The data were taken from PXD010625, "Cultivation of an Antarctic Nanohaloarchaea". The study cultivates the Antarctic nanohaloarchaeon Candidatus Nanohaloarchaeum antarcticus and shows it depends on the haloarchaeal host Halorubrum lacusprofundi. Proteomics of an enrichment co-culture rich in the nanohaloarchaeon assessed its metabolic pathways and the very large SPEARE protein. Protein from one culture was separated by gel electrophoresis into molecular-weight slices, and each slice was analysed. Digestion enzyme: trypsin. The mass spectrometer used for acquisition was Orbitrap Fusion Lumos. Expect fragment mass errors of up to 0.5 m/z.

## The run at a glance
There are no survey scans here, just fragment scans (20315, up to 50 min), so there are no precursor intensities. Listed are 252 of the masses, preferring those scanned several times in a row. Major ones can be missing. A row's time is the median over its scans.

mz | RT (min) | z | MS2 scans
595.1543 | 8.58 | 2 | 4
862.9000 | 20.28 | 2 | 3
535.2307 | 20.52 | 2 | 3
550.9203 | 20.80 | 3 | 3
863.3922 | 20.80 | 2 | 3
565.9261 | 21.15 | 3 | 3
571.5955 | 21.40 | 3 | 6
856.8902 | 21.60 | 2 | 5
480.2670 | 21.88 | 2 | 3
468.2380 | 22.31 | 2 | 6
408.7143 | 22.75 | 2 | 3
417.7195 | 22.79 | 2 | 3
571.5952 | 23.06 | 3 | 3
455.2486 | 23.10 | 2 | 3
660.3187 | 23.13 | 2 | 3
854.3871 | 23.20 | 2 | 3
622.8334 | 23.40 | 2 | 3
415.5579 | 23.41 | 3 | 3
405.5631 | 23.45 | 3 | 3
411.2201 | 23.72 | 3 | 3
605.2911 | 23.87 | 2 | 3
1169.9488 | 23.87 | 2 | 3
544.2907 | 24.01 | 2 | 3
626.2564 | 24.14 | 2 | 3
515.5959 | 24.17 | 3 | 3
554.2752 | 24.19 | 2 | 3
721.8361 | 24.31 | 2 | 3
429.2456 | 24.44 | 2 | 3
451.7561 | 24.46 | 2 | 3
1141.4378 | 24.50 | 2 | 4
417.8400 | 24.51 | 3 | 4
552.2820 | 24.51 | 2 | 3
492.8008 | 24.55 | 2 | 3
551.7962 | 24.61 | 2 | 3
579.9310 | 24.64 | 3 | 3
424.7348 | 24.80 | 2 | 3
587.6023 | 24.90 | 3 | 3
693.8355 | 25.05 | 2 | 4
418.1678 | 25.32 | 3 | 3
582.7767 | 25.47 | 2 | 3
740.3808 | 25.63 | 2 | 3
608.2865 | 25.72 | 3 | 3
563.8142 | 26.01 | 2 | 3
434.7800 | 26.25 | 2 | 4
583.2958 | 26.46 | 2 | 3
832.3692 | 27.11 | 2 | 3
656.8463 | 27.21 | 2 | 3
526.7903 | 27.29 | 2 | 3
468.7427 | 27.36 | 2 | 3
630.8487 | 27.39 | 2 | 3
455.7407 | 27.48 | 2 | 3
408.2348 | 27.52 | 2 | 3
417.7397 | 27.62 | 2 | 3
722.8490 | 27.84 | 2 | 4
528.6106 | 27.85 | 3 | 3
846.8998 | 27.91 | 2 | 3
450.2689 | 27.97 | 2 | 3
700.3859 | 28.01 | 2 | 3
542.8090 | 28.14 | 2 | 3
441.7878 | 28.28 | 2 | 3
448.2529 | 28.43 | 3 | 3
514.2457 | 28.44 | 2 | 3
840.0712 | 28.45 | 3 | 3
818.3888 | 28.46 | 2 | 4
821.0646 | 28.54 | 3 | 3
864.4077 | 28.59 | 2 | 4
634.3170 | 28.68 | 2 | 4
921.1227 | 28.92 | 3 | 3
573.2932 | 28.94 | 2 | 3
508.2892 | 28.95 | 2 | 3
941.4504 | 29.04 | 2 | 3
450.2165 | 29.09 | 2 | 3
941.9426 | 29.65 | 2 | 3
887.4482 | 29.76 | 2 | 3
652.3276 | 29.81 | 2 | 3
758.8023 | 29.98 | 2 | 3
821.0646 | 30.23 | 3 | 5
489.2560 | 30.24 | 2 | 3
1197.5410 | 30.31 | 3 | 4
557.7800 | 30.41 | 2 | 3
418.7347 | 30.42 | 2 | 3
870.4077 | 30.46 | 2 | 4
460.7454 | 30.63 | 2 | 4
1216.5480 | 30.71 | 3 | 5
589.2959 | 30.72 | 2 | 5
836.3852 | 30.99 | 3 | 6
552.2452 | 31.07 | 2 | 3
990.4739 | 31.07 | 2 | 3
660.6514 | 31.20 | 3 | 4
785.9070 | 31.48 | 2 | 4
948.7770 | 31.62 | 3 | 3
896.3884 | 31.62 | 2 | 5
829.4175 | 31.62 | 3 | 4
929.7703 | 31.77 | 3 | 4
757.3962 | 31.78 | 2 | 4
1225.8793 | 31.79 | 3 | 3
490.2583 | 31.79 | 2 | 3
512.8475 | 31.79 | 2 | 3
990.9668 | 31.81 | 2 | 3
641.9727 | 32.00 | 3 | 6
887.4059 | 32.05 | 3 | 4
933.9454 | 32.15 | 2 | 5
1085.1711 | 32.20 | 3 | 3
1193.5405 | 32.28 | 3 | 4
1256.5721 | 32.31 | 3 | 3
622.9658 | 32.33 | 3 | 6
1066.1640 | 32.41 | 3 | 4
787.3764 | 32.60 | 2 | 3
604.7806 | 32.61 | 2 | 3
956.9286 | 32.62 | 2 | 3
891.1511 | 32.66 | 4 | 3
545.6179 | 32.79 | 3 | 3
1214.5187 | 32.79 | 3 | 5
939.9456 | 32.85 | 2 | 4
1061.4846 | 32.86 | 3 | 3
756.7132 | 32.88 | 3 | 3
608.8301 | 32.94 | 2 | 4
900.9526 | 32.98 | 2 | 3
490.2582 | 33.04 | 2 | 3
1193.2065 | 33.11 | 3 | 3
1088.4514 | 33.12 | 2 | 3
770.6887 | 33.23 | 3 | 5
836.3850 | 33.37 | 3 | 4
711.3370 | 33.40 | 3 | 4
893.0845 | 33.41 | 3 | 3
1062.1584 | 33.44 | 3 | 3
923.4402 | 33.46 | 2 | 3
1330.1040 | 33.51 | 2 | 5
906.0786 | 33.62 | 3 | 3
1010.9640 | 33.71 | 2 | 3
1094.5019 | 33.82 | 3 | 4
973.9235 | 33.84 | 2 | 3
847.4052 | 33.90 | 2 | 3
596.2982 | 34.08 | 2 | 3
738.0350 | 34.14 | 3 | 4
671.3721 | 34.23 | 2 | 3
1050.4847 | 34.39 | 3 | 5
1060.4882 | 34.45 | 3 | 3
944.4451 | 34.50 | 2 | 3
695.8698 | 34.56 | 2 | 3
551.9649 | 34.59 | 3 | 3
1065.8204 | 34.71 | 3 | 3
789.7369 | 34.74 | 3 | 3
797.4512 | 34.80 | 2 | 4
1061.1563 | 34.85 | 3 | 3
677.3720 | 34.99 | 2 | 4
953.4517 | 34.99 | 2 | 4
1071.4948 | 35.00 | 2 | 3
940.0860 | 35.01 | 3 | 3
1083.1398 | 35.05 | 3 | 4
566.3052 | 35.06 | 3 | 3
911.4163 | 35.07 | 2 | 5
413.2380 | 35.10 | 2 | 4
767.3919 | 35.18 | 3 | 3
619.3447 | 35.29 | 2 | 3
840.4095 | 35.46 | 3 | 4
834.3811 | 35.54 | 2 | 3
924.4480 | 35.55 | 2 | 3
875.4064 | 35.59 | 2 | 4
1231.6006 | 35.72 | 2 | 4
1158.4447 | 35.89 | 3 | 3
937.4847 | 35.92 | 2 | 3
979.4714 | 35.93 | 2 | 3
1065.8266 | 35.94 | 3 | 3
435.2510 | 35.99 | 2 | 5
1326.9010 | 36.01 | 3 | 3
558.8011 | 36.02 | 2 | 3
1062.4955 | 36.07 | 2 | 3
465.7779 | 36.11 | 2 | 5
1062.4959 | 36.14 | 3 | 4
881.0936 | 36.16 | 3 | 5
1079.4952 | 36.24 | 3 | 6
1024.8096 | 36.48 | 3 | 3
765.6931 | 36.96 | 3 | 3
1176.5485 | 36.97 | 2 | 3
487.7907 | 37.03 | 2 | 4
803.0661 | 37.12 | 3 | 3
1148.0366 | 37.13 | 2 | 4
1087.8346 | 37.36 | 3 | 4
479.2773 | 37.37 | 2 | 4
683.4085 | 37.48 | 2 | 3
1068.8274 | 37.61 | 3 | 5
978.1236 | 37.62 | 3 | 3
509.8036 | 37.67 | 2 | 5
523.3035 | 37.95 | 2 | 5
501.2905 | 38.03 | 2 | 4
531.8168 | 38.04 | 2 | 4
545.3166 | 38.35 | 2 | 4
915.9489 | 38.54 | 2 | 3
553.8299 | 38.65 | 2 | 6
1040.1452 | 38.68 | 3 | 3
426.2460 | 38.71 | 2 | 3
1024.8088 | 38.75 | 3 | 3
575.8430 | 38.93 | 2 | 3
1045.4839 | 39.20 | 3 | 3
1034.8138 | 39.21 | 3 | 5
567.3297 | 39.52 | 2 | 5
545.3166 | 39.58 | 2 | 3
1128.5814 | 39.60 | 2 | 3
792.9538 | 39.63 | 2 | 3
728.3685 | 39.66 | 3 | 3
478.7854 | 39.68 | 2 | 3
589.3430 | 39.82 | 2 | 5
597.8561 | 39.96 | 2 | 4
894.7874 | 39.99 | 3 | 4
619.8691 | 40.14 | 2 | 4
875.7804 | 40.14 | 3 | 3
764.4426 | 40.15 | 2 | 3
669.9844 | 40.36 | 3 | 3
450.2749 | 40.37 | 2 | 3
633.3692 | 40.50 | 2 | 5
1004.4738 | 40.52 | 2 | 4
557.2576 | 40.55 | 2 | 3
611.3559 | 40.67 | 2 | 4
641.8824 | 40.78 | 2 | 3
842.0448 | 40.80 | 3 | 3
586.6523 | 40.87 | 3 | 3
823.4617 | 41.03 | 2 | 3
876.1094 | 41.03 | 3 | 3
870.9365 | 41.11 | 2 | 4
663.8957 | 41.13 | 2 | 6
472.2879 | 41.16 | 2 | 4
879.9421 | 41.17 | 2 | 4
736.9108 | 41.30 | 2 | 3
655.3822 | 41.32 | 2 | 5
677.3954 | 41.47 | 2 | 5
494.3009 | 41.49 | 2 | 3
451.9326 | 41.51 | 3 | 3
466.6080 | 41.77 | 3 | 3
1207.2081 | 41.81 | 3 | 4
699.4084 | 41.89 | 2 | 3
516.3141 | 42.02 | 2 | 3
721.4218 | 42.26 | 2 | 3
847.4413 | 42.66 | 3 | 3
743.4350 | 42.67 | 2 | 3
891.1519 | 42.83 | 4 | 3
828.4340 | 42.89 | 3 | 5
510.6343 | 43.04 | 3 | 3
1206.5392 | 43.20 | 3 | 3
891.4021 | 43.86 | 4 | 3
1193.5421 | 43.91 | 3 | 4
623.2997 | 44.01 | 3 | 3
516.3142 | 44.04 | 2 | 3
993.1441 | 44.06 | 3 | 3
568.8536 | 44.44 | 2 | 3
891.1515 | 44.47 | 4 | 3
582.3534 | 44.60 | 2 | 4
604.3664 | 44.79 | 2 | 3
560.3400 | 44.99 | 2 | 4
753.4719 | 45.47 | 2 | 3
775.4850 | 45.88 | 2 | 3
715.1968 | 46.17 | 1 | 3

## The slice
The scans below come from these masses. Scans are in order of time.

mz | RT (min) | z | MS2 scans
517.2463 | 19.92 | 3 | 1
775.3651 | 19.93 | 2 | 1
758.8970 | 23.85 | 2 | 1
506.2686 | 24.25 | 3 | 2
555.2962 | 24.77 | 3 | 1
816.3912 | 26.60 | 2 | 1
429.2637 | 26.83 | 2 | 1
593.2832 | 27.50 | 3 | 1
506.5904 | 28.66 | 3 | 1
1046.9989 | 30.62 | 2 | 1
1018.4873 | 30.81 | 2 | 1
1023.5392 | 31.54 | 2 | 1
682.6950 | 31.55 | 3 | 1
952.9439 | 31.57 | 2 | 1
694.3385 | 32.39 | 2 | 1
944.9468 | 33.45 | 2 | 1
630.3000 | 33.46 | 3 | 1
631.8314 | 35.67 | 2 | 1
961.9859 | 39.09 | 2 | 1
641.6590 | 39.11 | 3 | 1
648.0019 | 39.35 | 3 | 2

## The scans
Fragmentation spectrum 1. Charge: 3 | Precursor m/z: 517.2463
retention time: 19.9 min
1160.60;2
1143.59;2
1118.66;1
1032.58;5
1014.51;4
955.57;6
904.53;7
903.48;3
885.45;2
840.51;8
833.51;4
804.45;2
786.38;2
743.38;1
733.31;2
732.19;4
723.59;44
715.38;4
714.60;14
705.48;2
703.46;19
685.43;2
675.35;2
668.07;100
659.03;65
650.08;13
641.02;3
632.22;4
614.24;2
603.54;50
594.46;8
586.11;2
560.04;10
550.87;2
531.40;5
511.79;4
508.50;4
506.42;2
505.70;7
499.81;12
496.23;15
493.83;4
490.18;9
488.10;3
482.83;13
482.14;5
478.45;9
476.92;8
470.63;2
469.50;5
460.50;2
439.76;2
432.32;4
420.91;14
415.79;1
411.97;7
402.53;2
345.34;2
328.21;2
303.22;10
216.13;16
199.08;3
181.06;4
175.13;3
Fragment matches: 175.13 [y1], 199.08 [b2-NH3], 216.13 [b2], 303.22 [y2], 420.91 [y7 2+], 432.32 [y3], 478.45 [y8 2+], 531.40 [y4], 560.04 [y9 2+ or b10 2+], 594.46 [y10-H2O 2+], 603.54 [y10 2+], 659.03 [y11-H2O 2+], 668.07 [y11 2+], 703.46 [y6], 732.19 [y12 2+], 840.51 [y7], 955.57 [y8]
Peptide: SQESYDHTAVEKR
Estimated confidence: 0.99
Other possibilities: none found

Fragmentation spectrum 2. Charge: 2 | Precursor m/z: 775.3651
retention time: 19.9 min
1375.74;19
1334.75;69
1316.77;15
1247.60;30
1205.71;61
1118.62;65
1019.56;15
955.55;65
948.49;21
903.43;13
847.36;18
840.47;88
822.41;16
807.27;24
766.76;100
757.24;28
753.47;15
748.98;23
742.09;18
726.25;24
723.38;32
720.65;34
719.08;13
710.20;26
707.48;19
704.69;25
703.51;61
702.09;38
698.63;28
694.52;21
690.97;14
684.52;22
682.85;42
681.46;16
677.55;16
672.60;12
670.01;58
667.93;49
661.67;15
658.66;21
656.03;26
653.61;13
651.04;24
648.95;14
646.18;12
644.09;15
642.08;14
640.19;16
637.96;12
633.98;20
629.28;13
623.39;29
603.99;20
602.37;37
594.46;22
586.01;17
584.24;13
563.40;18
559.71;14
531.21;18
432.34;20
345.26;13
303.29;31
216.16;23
The same neutral mass as scan 1, at another charge and at about the same time. Shared peaks include scan 1's b2, y2, y3, y6, y7, y8 and y11 2+.
Fragment matches: 216.16 [b2], 303.29 [y2], 345.26 [b3], 432.34 [y3], 602.37 [y5], 667.93 [y11 2+], 703.51 [y6], 704.69 [y6 isotope], 710.20 [b6], 766.76 [prec-H2O 2+], 840.47 [y7], 847.36 [b7], 948.49 [b8], 955.55 [y8], 1019.56 [b9], 1118.62 [y9], 1205.71 [y10], 1247.60 [b11], 1334.75 [y11], 1375.74 [b12]
Peptide: SQESYDHTAVEKR
Estimated confidence: 0.99
Other possibilities: none found

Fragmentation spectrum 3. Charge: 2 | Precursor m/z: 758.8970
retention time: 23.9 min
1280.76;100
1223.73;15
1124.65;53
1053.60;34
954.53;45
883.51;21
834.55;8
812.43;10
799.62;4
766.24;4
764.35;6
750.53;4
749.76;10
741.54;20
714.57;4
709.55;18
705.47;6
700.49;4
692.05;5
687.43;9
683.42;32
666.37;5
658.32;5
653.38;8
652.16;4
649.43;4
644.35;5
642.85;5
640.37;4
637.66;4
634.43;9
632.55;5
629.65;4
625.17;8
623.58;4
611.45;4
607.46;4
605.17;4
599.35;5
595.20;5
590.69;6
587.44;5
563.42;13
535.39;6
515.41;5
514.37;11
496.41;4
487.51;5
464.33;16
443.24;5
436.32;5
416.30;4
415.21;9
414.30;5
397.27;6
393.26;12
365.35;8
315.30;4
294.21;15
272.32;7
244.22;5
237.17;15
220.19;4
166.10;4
Fragment matches: 220.19 [b2-NH3], 237.17 [b2], 272.32 [y2], 294.21 [b3], 365.35 [a4], 393.26 [b4], 436.32 [a5], 464.33 [b5], 535.39 [a6], 563.42 [b6], 634.43 [b7], 666.37 [y6-NH3], 683.42 [y6], 687.43 [b8-H2O], 705.47 [b8], 709.55 [y14 2+], 749.76 [prec-H2O 2+], 812.43 [y7], 834.55 [b9], 883.51 [y8], 954.53 [y9], 1053.60 [y10], 1124.65 [y11], 1223.73 [y12], 1280.76 [y13]
Peptide: VHGVAVAAEPGQEPR
Estimated confidence: 0.99
Other possibilities: none found

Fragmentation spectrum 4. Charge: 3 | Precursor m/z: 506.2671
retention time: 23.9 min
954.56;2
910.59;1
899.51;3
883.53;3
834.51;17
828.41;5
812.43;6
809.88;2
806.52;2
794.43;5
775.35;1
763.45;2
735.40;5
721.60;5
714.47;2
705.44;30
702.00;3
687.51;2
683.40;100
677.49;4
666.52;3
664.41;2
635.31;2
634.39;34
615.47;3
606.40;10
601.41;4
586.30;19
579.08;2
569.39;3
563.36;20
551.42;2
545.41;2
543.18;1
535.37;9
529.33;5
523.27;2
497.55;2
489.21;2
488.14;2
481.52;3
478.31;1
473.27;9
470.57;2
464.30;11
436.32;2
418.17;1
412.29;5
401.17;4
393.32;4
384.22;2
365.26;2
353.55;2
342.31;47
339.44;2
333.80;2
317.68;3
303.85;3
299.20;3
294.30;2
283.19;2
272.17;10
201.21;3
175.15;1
Same neutral mass as scan 3, at another charge and at about the same time. Recurring here: that scan's b6, b7, b8, b9, y2, y6, y7 and y8.
Fragment matches: 201.21 [y3 2+], 272.17 [y2], 317.68 [b7 2+], 342.31 [y6 2+], 365.26 [a4], 384.22 [y3-NH3], 393.32 [b4], 401.17 [y3], 464.30 [b5], 473.27 [y14 3+], 529.33 [y4], 535.37 [a6], 563.36 [b6], 569.39 [y5-NH3], 586.30 [y5], 606.40 [a7], 634.39 [b7], 635.31 [b7 isotope], 683.40 [y6], 705.44 [b8], 794.43 [y7-H2O], 812.43 [y7], 834.51 [b9], 883.53 [y8]
Peptide: VHGVAVAAEPGQEPR
Estimated confidence: 0.99
Other possibilities: none found

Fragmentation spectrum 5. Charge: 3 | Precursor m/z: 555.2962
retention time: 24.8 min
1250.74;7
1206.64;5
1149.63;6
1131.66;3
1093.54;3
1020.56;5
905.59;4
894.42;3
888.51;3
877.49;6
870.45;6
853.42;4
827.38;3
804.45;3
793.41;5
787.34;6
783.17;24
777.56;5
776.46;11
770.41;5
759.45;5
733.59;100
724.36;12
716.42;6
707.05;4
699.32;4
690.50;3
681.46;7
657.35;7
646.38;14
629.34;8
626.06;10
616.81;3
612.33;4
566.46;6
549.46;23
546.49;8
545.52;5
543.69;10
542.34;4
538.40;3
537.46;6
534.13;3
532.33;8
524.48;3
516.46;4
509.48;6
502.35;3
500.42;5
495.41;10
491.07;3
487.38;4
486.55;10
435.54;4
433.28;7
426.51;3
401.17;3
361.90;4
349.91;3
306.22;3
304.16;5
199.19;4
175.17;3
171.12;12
Fragment matches: none
Peptide: none found

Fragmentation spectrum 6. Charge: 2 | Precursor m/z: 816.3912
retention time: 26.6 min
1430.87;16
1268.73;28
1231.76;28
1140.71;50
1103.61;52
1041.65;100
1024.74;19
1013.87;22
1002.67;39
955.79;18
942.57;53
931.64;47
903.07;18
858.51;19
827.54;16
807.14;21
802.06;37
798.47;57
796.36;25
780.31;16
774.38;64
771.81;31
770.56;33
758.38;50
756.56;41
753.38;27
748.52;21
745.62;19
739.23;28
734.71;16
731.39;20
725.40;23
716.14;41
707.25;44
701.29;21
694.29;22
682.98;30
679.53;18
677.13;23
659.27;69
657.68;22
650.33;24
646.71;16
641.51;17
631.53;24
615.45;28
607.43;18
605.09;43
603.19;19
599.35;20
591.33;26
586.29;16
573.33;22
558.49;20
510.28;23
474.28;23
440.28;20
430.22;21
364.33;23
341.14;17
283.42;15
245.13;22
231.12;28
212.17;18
Fragment matches: 212.17 [b2-H2O], 245.13 [y2-H2O], 364.33 [y3], 474.28 [y5-H2O], 573.33 [y6-H2O], 591.33 [y6], 631.53 [a6], 641.51 [b6-H2O], 659.27 [b6], 756.56 [b7-H2O], 774.38 [b7], 858.51 [y9], 942.57 [b9], 1041.65 [b10], 1140.71 [b11], 1268.73 [b13]
Peptide: TKTDNVDPAVVGATED
Estimated confidence: 0.90
Other possibilities: none found

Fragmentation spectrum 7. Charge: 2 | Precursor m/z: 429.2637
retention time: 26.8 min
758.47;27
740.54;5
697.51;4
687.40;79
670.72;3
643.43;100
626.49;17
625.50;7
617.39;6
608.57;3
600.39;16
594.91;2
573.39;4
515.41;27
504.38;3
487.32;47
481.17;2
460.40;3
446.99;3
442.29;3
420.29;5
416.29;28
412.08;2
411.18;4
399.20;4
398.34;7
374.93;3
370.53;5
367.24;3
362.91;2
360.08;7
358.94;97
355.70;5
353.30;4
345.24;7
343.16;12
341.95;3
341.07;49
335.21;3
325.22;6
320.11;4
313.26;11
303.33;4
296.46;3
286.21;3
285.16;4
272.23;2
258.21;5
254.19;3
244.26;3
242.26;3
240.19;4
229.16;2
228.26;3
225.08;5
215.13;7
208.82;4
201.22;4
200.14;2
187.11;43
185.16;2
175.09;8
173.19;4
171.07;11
Fragment matches: 171.07 [b2], 175.09 [y1], 240.19 [b3-H2O], 258.21 [b3], 343.16 [a4], 345.24 [y3], 353.30 [b4-H2O], 416.29 [y4], 442.29 [b5], 487.32 [y5], 600.39 [y6], 687.40 [y7], 740.54 [y8-H2O], 758.47 [y8]
Peptide: VASLAAVAR
Estimated confidence: 0.99
Other possibilities: none found

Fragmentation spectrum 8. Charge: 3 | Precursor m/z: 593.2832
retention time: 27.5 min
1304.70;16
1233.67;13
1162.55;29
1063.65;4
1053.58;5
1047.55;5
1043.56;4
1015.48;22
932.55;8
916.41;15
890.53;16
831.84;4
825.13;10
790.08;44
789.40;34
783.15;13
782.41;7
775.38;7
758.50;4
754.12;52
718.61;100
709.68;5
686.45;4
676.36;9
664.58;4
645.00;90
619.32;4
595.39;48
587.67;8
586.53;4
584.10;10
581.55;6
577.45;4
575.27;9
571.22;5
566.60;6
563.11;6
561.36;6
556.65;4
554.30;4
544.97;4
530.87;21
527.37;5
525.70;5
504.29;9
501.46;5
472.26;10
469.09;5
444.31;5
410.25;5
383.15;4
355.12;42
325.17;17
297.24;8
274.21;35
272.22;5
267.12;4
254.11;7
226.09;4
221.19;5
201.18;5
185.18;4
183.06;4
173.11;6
Fragment matches: 201.18 [b2], 272.22 [b3], 274.21 [y2], 325.17 [b4-H2O], 472.26 [b5-H2O], 504.29 [y4], 530.87 [y9 2+ or b10 2+], 595.39 [y10 2+], 619.32 [y5], 645.00 [y11 2+], 754.12 [y13 2+], 775.38 [b8], 789.40 [y14 2+], 825.13 [y15 2+]
Peptide: EAAAFVEGREVDDDVR
Estimated confidence: 0.99
Other possibilities: none found

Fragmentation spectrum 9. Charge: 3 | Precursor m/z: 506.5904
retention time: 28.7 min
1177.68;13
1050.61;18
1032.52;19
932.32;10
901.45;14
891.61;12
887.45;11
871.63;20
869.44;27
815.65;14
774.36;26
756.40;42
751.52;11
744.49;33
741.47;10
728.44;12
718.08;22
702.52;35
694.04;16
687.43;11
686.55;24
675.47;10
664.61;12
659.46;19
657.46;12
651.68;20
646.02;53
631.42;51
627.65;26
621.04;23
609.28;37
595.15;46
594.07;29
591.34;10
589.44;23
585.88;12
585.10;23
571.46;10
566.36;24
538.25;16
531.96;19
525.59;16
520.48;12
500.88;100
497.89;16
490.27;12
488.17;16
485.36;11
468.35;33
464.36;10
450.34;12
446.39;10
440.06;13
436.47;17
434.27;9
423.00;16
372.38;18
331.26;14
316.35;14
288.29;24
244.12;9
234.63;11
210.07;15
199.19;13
Fragment matches: 316.35 [y5 2+], 331.26 [y3], 446.39 [y7 2+], 450.34 [y4-H2O], 468.35 [y4], 500.88 [prec-H2O 3+], 525.59 [y9 2+ or b9 2+], 538.25 [b5-H2O], 594.07 [y10 2+], 609.28 [b6-H2O], 621.04 [b11-H2O 2+], 631.42 [y5], 659.46 [y11 2+], 686.55 [b12 2+], 744.49 [y6], 756.40 [b7-H2O], 774.36 [b7], 869.44 [b8-H2O], 887.45 [b8], 891.61 [y7], 1050.61 [b9]
Peptide: EAMHSAFLYHAIK
Estimated confidence: 0.99
Other possibilities: none found

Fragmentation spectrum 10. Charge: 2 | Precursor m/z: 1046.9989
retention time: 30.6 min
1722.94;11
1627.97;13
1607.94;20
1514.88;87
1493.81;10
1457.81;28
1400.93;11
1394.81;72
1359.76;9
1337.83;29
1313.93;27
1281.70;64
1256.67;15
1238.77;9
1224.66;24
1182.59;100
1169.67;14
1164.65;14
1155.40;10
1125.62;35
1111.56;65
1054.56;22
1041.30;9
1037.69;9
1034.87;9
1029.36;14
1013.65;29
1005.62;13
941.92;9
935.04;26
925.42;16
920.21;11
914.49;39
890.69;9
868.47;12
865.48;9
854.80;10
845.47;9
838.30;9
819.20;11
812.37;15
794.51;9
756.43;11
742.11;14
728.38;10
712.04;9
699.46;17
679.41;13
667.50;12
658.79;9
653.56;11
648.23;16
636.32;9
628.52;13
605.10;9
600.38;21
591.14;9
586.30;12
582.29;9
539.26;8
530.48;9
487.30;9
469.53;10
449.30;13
Fragment matches: 582.29 [b7-H2O], 600.38 [b7], 699.46 [b8], 794.51 [b9-H2O], 812.37 [b9], 868.47 [y8], 1054.56 [y9], 1111.56 [y10], 1164.65 [y11-H2O], 1182.59 [y11], 1281.70 [y12], 1394.81 [y13], 1493.81 [y14], 1607.94 [y16], 1722.94 [y17]
Peptide: ALDADGGVLVAGE[+57.0215]NYGQGSSR
Estimated confidence: 0.40
Other possibilities: none found

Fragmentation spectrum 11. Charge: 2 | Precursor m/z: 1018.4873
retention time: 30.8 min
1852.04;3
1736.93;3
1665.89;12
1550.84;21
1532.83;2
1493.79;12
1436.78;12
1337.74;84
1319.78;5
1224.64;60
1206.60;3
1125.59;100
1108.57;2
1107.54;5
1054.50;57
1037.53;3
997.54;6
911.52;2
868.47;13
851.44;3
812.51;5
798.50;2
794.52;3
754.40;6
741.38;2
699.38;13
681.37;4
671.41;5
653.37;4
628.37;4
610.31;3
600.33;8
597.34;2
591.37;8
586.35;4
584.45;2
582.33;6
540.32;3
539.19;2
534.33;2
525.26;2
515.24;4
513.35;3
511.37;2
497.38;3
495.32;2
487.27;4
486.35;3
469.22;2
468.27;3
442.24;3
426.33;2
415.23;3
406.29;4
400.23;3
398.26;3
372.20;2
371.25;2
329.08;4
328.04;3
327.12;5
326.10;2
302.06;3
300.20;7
Fragment matches: 300.20 [b3], 371.25 [b4], 406.29 [y4], 468.27 [b5-H2O], 486.35 [b5], 515.24 [a6], 525.26 [b6-H2O], 534.33 [y5], 582.33 [b7-H2O], 591.37 [y6], 600.33 [b7], 671.41 [a8], 681.37 [b8-H2O], 699.38 [b8], 754.40 [y7], 794.52 [b9-H2O], 812.51 [b9], 851.44 [y8-NH3], 868.47 [y8], 911.52 [b10], 997.54 [y9], 1037.53 [y10-NH3], 1054.50 [y10], 1107.54 [y11-H2O], 1125.59 [y11], 1206.60 [y12-H2O], 1224.64 [y12], 1319.78 [y13-H2O], 1337.74 [y13], 1436.78 [y14], 1493.79 [y15], 1532.83 [y16-H2O], 1550.84 [y16], 1665.89 [y17], 1736.93 [y18], 1852.04 [y19]
Peptide: ALDADGGVLVAGENYGQGSSR
Estimated confidence: 0.99
Other possibilities: none found

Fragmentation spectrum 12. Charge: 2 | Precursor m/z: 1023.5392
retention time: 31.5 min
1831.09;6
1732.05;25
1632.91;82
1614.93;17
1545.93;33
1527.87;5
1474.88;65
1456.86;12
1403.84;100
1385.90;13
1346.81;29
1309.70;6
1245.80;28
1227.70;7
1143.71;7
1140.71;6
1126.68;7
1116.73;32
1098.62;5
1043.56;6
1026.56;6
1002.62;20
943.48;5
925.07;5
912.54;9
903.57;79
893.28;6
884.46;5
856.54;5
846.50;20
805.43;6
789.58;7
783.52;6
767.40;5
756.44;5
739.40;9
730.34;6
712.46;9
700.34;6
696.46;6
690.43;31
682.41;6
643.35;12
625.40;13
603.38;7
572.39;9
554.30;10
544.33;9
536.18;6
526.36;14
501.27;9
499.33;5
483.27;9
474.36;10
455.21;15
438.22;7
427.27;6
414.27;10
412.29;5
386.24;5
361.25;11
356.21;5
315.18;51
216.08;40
Fragment matches: 216.08 [b2], 315.18 [b3], 361.25 [y3], 386.24 [a4], 414.27 [b4], 474.36 [y4], 483.27 [b5-H2O], 501.27 [b5], 544.33 [a6], 554.30 [b6-H2O], 572.39 [b6], 603.38 [y5], 625.40 [b7-H2O], 643.35 [b7], 682.41 [b8-H2O], 690.43 [y6], 700.34 [b8], 783.52 [b9-H2O], 789.58 [y7], 846.50 [y8], 903.57 [y9], 912.54 [b10-H2O], 1002.62 [y10], 1026.56 [b11-H2O], 1098.62 [y11-H2O], 1116.73 [y11], 1126.68 [b12-NH3], 1143.71 [b12], 1227.70 [y12-H2O], 1245.80 [y12], 1346.81 [y13], 1403.84 [y14], 1456.86 [y15-H2O], 1474.88 [y15], 1527.87 [y16-H2O], 1545.93 [y16], 1614.93 [y17-H2O], 1632.91 [y17], 1732.05 [y18], 1831.09 [y19]
Peptide: SQVVSAAGTENVGGVSEITIK
Estimated confidence: 0.99
Other possibilities: none found

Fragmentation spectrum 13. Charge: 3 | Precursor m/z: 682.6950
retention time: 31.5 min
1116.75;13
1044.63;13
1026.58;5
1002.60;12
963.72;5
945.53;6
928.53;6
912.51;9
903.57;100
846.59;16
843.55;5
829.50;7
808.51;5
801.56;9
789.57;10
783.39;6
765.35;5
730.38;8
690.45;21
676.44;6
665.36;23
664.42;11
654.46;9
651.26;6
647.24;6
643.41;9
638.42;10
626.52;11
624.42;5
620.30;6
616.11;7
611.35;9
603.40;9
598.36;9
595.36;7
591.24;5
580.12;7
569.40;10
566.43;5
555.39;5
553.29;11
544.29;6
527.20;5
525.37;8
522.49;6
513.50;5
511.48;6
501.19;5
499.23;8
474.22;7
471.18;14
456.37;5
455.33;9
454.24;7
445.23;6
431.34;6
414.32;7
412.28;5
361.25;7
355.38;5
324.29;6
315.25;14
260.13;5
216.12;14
Same neutral mass as scan 12, at another charge and at about the same time. Recurring here: that scan's y3, y5, y6, y7, y8, y9, y10 and y11.
Fragment matches: 216.12 [b2], 315.25 [b3], 361.25 [y3], 414.32 [b4], 555.39 [b6-NH3], 603.40 [y5], 643.41 [b7], 690.45 [y6], 789.57 [y7], 801.56 [b9], 829.50 [y8-NH3], 843.55 [b18 2+], 846.59 [y8], 903.57 [y9], 912.51 [b10-H2O], 1002.60 [y10], 1026.58 [b11-H2O], 1044.63 [b11], 1116.75 [y11]
Peptide: SQVVSAAGTENVGGVSEITIK
Estimated confidence: 0.99
Other possibilities: none found

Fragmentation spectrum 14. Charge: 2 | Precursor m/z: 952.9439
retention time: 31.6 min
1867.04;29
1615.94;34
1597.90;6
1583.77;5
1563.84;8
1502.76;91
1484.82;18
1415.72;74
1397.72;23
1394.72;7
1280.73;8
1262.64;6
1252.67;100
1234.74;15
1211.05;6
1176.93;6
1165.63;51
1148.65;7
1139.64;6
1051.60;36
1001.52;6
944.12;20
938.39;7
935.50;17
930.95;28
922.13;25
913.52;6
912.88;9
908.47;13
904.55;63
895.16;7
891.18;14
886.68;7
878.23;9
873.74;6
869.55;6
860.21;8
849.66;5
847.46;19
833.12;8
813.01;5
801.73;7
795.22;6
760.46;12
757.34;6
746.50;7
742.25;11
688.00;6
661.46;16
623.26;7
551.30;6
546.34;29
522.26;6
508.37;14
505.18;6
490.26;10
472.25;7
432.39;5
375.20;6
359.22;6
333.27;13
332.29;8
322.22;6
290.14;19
Fragment matches: 290.14 [b3], 333.27 [y3], 375.20 [a4], 432.39 [y4], 472.25 [b5-H2O], 490.26 [b5], 546.34 [y5], 661.46 [y6], 760.46 [y7], 847.46 [y8], 904.55 [y9], 908.47 [y17-H2O 2+], 944.12 [prec-H2O 2+], 1001.52 [b9], 1051.60 [y10], 1148.65 [y11-NH3], 1165.63 [y11], 1234.74 [y12-H2O], 1252.67 [y12], 1397.72 [y13-H2O], 1415.72 [y13], 1484.82 [y14-H2O], 1502.76 [y14], 1597.90 [y15-H2O], 1615.94 [y15]
Peptide: AAM[+15.9949]LSYSNFGSVDNVGTR
Estimated confidence: 0.99
Other possibilities: none found

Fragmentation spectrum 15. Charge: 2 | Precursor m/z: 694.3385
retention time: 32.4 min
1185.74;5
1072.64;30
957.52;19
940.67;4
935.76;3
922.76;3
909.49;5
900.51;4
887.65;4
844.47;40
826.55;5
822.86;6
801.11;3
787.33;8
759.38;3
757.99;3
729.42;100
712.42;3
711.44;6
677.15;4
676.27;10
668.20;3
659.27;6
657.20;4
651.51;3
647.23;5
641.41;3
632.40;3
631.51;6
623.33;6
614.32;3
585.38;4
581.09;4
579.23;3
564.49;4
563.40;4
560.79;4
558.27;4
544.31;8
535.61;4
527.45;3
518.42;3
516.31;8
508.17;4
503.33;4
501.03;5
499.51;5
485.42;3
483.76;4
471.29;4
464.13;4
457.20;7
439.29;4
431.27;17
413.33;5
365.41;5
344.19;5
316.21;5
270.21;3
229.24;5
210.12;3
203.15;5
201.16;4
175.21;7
Fragment matches: 203.15 [b2], 316.21 [b3], 431.27 [b4], 516.31 [a5], 544.31 [b5], 614.32 [y5-H2O], 632.40 [y5], 641.41 [b6-H2O], 659.27 [b6], 711.44 [y6-H2O], 729.42 [y6], 826.55 [y7-H2O], 844.47 [y7], 957.52 [y8], 1072.64 [y9], 1185.74 [y10]
Peptide: SDLDLDPTQLDR
Estimated confidence: 0.99
Other possibilities: none found

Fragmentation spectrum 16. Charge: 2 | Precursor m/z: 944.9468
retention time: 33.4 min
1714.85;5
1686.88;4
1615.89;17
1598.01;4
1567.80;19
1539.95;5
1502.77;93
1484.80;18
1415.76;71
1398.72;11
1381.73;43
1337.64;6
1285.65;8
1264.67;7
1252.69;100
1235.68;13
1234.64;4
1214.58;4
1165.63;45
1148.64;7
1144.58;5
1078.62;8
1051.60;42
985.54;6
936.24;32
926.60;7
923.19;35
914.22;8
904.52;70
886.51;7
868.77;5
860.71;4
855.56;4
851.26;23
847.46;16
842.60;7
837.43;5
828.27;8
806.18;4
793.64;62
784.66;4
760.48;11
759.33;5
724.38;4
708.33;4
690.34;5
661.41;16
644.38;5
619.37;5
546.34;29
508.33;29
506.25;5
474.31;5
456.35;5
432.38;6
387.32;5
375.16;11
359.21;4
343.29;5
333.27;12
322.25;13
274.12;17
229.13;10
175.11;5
Relative to scan 14, the neutral mass is about 15.99 Da lighter. Recurring here: scan 14's y8, y9, y10, y11, y12, y13, y14 and y15. Shifted by that mass: that scan's b3 to 274.12, b5 to 474.31, b9 to 985.54.
Fragment matches: 175.11 [y1], 274.12 [b3], 333.27 [y3], 359.21 [a4], 387.32 [b4], 432.38 [y4], 456.35 [b5-H2O], 474.31 [b5], 546.34 [y5], 619.37 [b6-H2O], 644.38 [y6-NH3], 661.41 [y6], 708.33 [y13 2+], 724.38 [b7], 760.48 [y7], 847.46 [y8], 886.51 [y9-H2O], 904.52 [y9], 936.24 [prec-H2O 2+], 985.54 [b9], 1051.60 [y10], 1148.64 [y11-NH3], 1165.63 [y11], 1234.64 [y12-H2O], 1235.68 [y12-NH3], 1252.69 [y12], 1398.72 [y13-NH3], 1415.76 [y13], 1484.80 [y14-H2O], 1502.77 [y14], 1615.89 [y15], 1686.88 [a17], 1714.85 [b17]
Peptide: AAMLSYSNFGSVDNVGTR
Estimated confidence: 0.99
Other possibilities: none found

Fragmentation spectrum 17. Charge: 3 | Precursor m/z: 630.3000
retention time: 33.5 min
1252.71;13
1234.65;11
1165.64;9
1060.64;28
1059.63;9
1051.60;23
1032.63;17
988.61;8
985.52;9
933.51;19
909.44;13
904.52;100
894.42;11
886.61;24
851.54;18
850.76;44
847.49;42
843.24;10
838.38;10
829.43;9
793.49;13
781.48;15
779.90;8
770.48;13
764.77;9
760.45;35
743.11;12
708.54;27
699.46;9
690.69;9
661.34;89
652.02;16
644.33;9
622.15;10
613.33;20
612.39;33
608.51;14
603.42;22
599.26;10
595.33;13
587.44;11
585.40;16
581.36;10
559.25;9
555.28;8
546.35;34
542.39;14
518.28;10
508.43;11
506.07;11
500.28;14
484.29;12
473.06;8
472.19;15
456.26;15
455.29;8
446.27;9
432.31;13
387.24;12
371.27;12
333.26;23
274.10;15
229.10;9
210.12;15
Same neutral mass as scan 16, in a different charge state and at about the same time. The peaks in common include scan 16's y6, y7, y8, y9, y10, y11, y12 and y13 2+.
Fragment matches: 274.10 [b3], 333.26 [y3], 387.24 [b4], 432.31 [y4], 446.27 [a5], 456.26 [b5-H2O], 484.29 [b9-H2O 2+], 546.35 [y5], 644.33 [y6-NH3], 661.34 [y6], 708.54 [y13 2+], 760.45 [y7], 829.43 [y8-H2O], 838.38 [b8], 847.49 [y8], 904.52 [y9], 909.44 [y17 2+], 985.52 [b9], 1051.60 [y10], 1165.64 [y11], 1234.65 [y12-H2O], 1252.71 [y12]
Peptide: AAMLSYSNFGSVDNVGTR
Estimated confidence: 0.99
Other possibilities: none found

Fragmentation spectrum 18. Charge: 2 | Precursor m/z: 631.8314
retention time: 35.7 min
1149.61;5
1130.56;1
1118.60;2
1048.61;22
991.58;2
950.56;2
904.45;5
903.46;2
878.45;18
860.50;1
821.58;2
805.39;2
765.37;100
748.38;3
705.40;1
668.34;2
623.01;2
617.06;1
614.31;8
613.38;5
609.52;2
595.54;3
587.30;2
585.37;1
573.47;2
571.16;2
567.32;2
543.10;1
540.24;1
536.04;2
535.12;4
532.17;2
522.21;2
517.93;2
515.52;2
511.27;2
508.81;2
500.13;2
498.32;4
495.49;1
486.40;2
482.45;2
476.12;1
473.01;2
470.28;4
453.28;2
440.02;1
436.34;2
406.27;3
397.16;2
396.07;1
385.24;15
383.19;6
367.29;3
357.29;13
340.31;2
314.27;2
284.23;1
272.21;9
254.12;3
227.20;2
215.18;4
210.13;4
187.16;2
Fragment matches: 187.16 [a2], 215.18 [b2], 254.12 [b3-H2O], 272.21 [b3], 357.29 [a4], 367.29 [b4-H2O], 383.19 [y6 2+], 385.24 [b4], 406.27 [y3], 470.28 [a5], 498.32 [b5], 595.54 [b6], 668.34 [y5], 748.38 [y6-NH3], 765.37 [y6], 878.45 [y7], 1048.61 [y9], 1149.61 [y10]
Peptide: ITGLIPFDAC[+57.0215]R
Estimated confidence: 0.99
Other possibilities: none found

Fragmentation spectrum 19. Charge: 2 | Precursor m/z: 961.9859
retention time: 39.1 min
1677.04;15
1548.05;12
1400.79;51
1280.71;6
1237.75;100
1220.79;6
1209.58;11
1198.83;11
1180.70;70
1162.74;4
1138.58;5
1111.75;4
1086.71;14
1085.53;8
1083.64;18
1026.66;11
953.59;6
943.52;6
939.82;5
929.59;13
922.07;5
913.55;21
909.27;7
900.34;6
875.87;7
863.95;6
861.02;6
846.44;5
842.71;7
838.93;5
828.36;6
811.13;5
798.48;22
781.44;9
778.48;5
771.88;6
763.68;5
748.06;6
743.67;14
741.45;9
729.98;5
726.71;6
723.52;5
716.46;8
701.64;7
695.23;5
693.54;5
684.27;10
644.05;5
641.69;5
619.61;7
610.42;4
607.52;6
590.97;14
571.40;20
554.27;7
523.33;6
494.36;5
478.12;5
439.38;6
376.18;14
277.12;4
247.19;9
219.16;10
Fragment matches: 219.16 [a2], 247.19 [b2], 376.18 [b3], 523.33 [b4], 554.27 [y5-NH3], 571.40 [y5], 590.97 [y11 2+], 610.42 [y12-H2O 2+], 619.61 [y12 2+], 781.44 [y7-NH3], 798.48 [y7], 838.93 [y15 2+], 913.55 [y8], 1026.66 [y9], 1083.64 [y10], 1162.74 [y11-H2O], 1180.70 [y11], 1220.79 [y12-NH3], 1237.75 [y12], 1400.79 [y13], 1548.05 [y14], 1677.04 [y15]
Peptide: FVEFYGPGLDNLPLADR
Estimated confidence: 0.99
Other possibilities: none found

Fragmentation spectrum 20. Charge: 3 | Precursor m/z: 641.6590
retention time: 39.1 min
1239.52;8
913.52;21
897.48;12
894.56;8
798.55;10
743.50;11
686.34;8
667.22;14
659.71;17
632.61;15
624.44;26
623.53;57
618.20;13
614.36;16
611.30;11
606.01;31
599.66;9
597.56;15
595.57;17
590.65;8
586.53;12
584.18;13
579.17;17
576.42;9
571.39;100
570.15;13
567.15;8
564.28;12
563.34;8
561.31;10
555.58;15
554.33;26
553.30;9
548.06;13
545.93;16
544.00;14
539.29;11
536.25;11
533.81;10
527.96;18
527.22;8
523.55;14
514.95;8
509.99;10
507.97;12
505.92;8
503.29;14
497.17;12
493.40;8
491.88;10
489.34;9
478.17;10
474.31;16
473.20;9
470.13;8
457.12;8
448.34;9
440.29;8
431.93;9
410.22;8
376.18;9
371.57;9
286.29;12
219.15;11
The same neutral mass as scan 19, in a different charge state and at about the same time. The peaks in common include that scan's b3, y5, y7, y8 and y11 2+.
Fragment matches: 219.15 [a2], 286.29 [y5 2+], 376.18 [b3], 440.29 [b8-H2O 2+], 474.31 [y4], 505.92 [b9 2+], 553.30 [y5-H2O], 554.33 [y5-NH3 or b10-H2O 2+], 563.34 [b10 2+], 571.39 [y5], 590.65 [y11 2+], 686.34 [b5], 743.50 [b6], 798.55 [y7], 897.48 [b8], 913.52 [y8], 1239.52 [b11]
Peptide: FVEFYGPGLDNLPLADR
Estimated confidence: 0.99
Other possibilities: none found

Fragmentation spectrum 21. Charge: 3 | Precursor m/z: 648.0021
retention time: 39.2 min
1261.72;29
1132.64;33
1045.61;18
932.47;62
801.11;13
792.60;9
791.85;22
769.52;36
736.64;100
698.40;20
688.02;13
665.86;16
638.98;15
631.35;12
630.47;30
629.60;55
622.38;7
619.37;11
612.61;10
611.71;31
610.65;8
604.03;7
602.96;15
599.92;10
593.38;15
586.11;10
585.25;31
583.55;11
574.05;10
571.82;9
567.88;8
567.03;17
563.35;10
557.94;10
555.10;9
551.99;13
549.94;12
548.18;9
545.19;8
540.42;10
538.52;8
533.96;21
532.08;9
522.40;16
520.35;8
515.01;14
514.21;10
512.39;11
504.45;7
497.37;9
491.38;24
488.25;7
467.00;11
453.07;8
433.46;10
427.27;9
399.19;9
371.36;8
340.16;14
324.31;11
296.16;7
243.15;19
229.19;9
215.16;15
Fragment matches: 215.16 [a2], 243.15 [b2], 324.31 [b3-H2O], 399.19 [y3], 467.00 [y8 2+], 514.21 [y4], 557.94 [y10-H2O 2+], 567.03 [y10 2+], 585.25 [y5], 586.11 [y5 isotope], 622.38 [y11-H2O 2+], 688.02 [y12 2+], 698.40 [y6], 736.64 [y13 2+], 769.52 [y7], 801.11 [y14 2+], 932.47 [y8], 1045.61 [y9], 1132.64 [y10], 1261.72 [y11]
Peptide: ELVEPLESIYAIADHSR
Estimated confidence: 0.99
Other possibilities: none found

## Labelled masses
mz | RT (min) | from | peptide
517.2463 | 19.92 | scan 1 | SQESYDHTAVEKR
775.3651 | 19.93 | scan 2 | SQESYDHTAVEKR
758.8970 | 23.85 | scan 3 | VHGVAVAAEPGQEPR
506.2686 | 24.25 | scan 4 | VHGVAVAAEPGQEPR
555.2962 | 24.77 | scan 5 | not assigned
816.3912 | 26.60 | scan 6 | TKTDNVDPAVVGATED
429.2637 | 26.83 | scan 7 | VASLAAVAR
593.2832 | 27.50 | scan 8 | EAAAFVEGREVDDDVR
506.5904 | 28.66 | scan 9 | EAMHSAFLYHAIK
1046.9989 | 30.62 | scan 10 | ALDADGGVLVAGE[+57.0215]NYGQGSSR (only a guess)
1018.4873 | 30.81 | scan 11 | ALDADGGVLVAGENYGQGSSR
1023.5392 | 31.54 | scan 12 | SQVVSAAGTENVGGVSEITIK
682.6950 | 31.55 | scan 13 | SQVVSAAGTENVGGVSEITIK
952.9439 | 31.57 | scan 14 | AAM[+15.9949]LSYSNFGSVDNVGTR
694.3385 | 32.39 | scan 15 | SDLDLDPTQLDR
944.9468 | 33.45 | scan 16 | AAMLSYSNFGSVDNVGTR
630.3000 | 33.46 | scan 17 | AAMLSYSNFGSVDNVGTR
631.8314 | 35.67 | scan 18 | ITGLIPFDAC[+57.0215]R
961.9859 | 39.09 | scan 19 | FVEFYGPGLDNLPLADR
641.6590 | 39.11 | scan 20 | FVEFYGPGLDNLPLADR
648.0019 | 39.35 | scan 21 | ELVEPLESIYAIADHSR